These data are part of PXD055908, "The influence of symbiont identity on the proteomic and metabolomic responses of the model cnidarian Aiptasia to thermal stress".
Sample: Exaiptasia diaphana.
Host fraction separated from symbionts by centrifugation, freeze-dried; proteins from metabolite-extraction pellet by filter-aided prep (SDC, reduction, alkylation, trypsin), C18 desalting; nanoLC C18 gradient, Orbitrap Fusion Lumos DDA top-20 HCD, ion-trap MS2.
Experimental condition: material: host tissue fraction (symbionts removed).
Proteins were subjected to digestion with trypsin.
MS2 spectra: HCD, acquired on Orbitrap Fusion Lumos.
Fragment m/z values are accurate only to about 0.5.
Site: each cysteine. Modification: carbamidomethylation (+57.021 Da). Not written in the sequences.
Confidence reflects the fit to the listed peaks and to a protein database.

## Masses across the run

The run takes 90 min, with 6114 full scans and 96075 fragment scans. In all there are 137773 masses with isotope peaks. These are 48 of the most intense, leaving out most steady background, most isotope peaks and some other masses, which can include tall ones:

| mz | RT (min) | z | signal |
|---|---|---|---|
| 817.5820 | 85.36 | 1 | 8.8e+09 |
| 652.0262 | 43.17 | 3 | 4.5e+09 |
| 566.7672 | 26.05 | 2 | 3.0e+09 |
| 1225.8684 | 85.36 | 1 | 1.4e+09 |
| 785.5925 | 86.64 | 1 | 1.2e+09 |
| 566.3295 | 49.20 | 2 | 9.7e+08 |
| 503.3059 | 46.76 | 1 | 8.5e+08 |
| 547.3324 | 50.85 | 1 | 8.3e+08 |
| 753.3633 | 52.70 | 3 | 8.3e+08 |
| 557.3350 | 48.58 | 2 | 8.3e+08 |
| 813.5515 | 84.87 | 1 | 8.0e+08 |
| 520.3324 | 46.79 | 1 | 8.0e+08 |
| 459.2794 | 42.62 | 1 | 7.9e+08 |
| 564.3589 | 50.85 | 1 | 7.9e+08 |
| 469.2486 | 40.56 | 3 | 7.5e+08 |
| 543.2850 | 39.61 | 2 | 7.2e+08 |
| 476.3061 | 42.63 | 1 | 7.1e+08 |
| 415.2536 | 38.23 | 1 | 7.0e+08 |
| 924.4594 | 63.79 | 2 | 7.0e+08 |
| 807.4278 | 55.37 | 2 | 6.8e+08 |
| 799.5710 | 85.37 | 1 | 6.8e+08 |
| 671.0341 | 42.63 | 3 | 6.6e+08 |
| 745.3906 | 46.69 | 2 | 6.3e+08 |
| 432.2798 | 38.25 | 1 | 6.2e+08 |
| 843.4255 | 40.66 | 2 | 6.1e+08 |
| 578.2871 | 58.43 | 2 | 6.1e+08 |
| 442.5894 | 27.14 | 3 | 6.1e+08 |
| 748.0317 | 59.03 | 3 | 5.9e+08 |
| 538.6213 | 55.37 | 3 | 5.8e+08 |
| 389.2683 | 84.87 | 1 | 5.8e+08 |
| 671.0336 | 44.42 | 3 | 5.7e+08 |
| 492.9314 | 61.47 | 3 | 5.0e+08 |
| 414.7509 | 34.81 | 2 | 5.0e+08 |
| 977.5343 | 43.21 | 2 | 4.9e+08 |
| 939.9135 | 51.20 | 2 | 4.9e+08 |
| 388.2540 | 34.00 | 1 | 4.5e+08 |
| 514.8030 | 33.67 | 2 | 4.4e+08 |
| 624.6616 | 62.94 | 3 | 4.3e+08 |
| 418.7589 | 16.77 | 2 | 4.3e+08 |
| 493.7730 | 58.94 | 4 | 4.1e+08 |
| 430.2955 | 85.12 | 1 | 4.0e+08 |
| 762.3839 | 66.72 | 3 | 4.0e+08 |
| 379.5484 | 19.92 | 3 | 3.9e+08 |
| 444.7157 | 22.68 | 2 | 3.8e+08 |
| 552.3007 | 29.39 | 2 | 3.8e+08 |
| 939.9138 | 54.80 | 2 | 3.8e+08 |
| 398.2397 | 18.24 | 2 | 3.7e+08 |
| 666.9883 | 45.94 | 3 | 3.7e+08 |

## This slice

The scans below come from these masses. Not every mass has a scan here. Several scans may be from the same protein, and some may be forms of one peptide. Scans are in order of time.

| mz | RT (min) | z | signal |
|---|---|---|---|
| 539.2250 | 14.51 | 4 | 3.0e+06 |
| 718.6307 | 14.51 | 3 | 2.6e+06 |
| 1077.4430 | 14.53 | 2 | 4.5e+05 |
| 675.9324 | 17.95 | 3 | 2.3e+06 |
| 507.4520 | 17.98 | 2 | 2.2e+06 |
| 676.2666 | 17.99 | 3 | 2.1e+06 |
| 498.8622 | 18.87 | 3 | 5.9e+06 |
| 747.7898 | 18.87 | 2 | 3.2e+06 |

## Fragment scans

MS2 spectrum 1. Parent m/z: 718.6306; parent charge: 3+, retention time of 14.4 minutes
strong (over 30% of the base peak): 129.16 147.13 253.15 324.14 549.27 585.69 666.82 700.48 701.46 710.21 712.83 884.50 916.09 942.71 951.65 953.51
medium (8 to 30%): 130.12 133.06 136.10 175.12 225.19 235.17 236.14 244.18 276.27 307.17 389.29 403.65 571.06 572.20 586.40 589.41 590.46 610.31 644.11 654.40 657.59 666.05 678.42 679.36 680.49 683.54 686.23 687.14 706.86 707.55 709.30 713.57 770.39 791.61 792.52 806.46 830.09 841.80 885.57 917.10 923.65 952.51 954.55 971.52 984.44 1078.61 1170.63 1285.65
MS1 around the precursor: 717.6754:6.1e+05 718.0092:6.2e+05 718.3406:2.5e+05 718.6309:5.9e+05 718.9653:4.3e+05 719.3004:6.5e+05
Assignments: 147.13: y1 +K | 389.29: y4 +GGK | 549.27: y5 +C | 678.42: y6 +E | 806.46: y7 +K | 953.51: y8 +F | 1170.63: y10 +GC | 585.69: y10++ | 1285.65: y11 +D | 830.09: y14++ +NCV | 916.09: y16++ +GD | 951.65: y17++ +A | 253.15: b2 +DH | 324.14: b3 +A | 610.31: b6 +GDN | 770.39: b7 +C | 984.44: b9 +VD | 129.16: y1-H2O | 235.17: b2-H2O | 225.19: a2 | 712.83: precursor-H2O+++ | 954.55: y8 isotope
Possible identities:
  DHAGDNCVDGCFKECGGKK [0.99]

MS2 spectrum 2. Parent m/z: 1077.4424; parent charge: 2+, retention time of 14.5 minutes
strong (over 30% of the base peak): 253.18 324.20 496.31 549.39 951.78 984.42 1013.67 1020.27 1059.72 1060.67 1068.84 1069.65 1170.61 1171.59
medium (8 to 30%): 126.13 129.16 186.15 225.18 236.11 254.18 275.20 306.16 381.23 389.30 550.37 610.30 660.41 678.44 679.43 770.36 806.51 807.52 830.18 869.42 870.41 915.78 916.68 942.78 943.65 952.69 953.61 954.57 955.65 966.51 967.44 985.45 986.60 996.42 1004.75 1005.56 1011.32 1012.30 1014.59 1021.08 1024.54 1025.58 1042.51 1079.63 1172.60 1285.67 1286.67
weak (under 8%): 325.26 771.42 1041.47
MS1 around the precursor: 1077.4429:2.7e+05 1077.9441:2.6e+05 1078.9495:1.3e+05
The same neutral mass as scan 1, at another charge and at about the same time. Shared peaks include scan 1's y5, y6, y7, y8, y10, y11, y14++ and y17++.
Assignments: 275.20: y2 +KK | 389.30: y4 +GG | 549.39: y5 +C | 678.44: y6 +E | 806.51: y7 +K | 953.61: y8 +F | 1170.61: y10 +GC | 1285.67: y11 +D | 830.18: y14++ +NCV | 951.78: y17++ +AGD | 1020.27: y18++ +H | 253.18: b2 +DH | 324.20: b3 +A | 381.23: b4 +G | 496.31: b5 +D | 610.30: b6 +N | 770.36: b7 +C | 869.42: b8 +V | 984.42: b9 +D | 1041.47: b10 +G | 129.16: y1-H2O | 660.41: y6-H2O | 306.16: b3-H2O | 966.51: b9-H2O | 967.44: b9-NH3 | 225.18: a2 | 1068.84: precursor-H2O++ | 550.37: y5 isotope | 679.43: y6 isotope | 771.42: b7 isotope | 807.52: y7 isotope | 870.41: b8 isotope | 954.57: y8 isotope | 985.45: b9 isotope | 1171.59: y10 isotope | 1286.67: y11 isotope
Possible identities:
  DHAGDNCVDGCFKECGGKK [0.99]

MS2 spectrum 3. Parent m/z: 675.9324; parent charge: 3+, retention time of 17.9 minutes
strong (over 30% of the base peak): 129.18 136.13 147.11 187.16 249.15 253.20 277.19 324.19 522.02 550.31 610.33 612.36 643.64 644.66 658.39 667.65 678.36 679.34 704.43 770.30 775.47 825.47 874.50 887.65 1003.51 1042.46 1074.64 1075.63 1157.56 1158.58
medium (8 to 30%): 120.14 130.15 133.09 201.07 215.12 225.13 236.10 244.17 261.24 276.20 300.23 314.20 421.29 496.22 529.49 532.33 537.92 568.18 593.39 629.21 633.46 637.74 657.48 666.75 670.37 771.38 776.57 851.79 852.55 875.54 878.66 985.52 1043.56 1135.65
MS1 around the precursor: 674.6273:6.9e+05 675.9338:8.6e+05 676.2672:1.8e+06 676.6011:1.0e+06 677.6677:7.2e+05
Against scan 1, the neutral mass is about 128.09 Da lighter. Shared peaks include that scan's b2, b3, b6, b7 and y1. Moved by the same mass: scan 1's y4 to 261.24 (y3 here), y5 to 421.29 (y4 here), y6 to 550.31 (y5 here), y7 to 678.36 (y6 here), y8 to 825.47 (y7 here).
Assignments: 147.11: y1 +K | 261.24: y3 +GG | 421.29: y4 +C | 550.31: y5 +E | 678.36: y6 +K | 825.47: y7 +F | 985.52: y8 +C | 1042.46: y9 +G | 522.02: y9++ | 1157.56: y10 +D | 629.21: y11++ +V | 851.79: y15++ | 887.65: y16++ +A | 637.74: y17+++ +H | 253.20: b2 +DH | 324.19: b3 +A | 496.22: b5 +GD | 610.33: b6 +N | 770.30: b7 +C | 129.18: y1-H2O | 244.17: y3-NH3 | 532.33: y5-H2O | 878.66: y16-H2O++ | 874.50: b15-H2O++ | 225.13: a2 | 670.37: precursor-H2O+++ | 120.14: F immonium | 771.38: b7 isotope | 1043.56: y9 isotope | 1158.58: y10 isotope
Possible identities:
  DHAGDNCVDGCFKECGGK [0.99]

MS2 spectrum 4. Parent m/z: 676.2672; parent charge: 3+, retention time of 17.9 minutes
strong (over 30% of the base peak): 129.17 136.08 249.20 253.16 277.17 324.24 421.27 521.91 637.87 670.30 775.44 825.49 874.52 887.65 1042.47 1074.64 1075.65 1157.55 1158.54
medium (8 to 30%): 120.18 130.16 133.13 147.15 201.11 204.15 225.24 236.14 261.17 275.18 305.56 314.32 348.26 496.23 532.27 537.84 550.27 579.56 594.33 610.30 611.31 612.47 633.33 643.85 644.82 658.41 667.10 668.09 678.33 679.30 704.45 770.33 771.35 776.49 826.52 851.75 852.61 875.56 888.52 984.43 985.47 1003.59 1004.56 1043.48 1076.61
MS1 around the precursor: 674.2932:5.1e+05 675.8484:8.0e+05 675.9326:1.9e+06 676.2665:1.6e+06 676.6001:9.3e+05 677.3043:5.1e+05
Assignments: 147.15: y1 +K | 204.15: y2 +G | 261.17: y3 +G | 421.27: y4 +C | 550.27: y5 +E | 678.33: y6 +K | 825.49: y7 +F | 985.47: y8 +C | 1042.47: y9 +G | 521.91: y9++ | 1157.55: y10 +D | 579.56: y10++ | 851.75: y15++ | 887.65: y16++ +A | 637.87: y17+++ +H | 253.16: b2 +DH | 324.24: b3 +A | 496.23: b5 +GD | 610.30: b6 +N | 770.33: b7 +C | 984.43: b9 +VD | 129.17: y1-H2O | 532.27: y5-H2O | 874.52: b15-H2O++ | 225.24: a2 | 670.30: precursor-H2O+++ | 120.18: F immonium | 826.52: y7 isotope | 1043.48: y9 isotope | 1158.54: y10 isotope
Possible identities:
  DHAGDNCVDGCFKECGGK with an M+1 precursor [0.99]

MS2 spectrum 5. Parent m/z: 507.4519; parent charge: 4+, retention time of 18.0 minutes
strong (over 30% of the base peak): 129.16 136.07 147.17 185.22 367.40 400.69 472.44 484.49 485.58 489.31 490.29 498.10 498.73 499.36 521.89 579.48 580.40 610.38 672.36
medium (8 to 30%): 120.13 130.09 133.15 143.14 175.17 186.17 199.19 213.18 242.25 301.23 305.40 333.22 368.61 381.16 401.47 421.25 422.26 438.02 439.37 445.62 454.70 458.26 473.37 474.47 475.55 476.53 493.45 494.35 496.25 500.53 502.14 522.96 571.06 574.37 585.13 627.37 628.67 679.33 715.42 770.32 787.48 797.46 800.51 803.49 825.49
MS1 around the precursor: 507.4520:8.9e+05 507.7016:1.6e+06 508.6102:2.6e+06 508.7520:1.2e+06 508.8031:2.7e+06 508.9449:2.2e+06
Assignments: 147.17: y1 +K | 421.25: y4 +CGG | 825.49: y7 +FKE | 521.89: y9++ +GC | 579.48: y10++ +D | 381.16: b4 | 496.25: b5 +D | 610.38: b6 +N | 770.32: b7 +C | 803.49: b14++ | 129.16: y1-H2O | 120.13: F immonium
Possible identities:
  DHAGDNCVDGCFKECGGK with an M+1 precursor [0.99]

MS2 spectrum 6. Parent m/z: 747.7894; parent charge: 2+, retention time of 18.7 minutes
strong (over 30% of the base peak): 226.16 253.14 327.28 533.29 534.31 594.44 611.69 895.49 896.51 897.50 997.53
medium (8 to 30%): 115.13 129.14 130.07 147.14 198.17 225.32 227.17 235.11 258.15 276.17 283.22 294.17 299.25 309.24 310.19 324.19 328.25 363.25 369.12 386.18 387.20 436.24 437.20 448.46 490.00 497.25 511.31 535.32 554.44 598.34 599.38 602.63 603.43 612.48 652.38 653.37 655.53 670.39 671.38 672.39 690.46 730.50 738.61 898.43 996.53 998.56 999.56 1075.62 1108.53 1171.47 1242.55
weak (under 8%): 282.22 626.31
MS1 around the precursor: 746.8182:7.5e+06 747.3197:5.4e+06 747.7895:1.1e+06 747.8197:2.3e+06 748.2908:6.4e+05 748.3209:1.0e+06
Against scan 3, this peptide measures about 531.21 Da lighter. Shared peaks include that scan's b2, b3 and y1. Moved by the same mass: that scan's y7 to 294.17 (y2 here), y9 to 511.31 (y4 here), y10 to 626.31 (y5 here).
Assignments: 147.14: y1 +K | 294.17: y2 +F | 511.31: y4 +GC | 626.31: y5 +D | 1171.47: y10 | 1242.55: y11 +A | 690.46: y12++ +H | 253.14: b2 +DH | 324.19: b3 +A | 129.14: y1-H2O | 276.17: y2-H2O | 436.24: y3-H2O | 235.11: b2-H2O | 363.25: b4-H2O or y6++ | 738.61: precursor-H2O++
Possible identities:
  DHAGDNCVDGCFK [0.90]

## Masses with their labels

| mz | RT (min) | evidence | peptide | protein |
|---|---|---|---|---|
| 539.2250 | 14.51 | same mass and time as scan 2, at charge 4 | DHAGDNCVDGCFKECGGKK | WSC domain-containing protein (A0A913XL14) |
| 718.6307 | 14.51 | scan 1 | DHAGDNCVDGCFKECGGKK | WSC domain-containing protein (A0A913XL14) |
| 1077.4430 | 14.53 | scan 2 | DHAGDNCVDGCFKECGGKK | WSC domain-containing protein (A0A913XL14) |
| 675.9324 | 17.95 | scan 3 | DHAGDNCVDGCFKECGGK | WSC domain-containing protein (A0A913XL14) |
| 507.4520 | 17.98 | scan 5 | DHAGDNCVDGCFKECGGK with an M+1 precursor | WSC domain-containing protein (A0A913XL14) |
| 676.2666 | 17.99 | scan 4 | DHAGDNCVDGCFKECGGK with an M+1 precursor | WSC domain-containing protein (A0A913XL14) |
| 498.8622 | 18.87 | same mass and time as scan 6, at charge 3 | DHAGDNCVDGCFK | WSC domain-containing protein (A0A913XL14) |
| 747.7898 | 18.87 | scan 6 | DHAGDNCVDGCFK | WSC domain-containing protein (A0A913XL14) |

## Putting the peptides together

- Scans 1, 2, 3, 4, 5 and 6: 3 peptides of WSC domain-containing protein (A0A913XL14). These scans cover residues 245-263 of its 442 residues.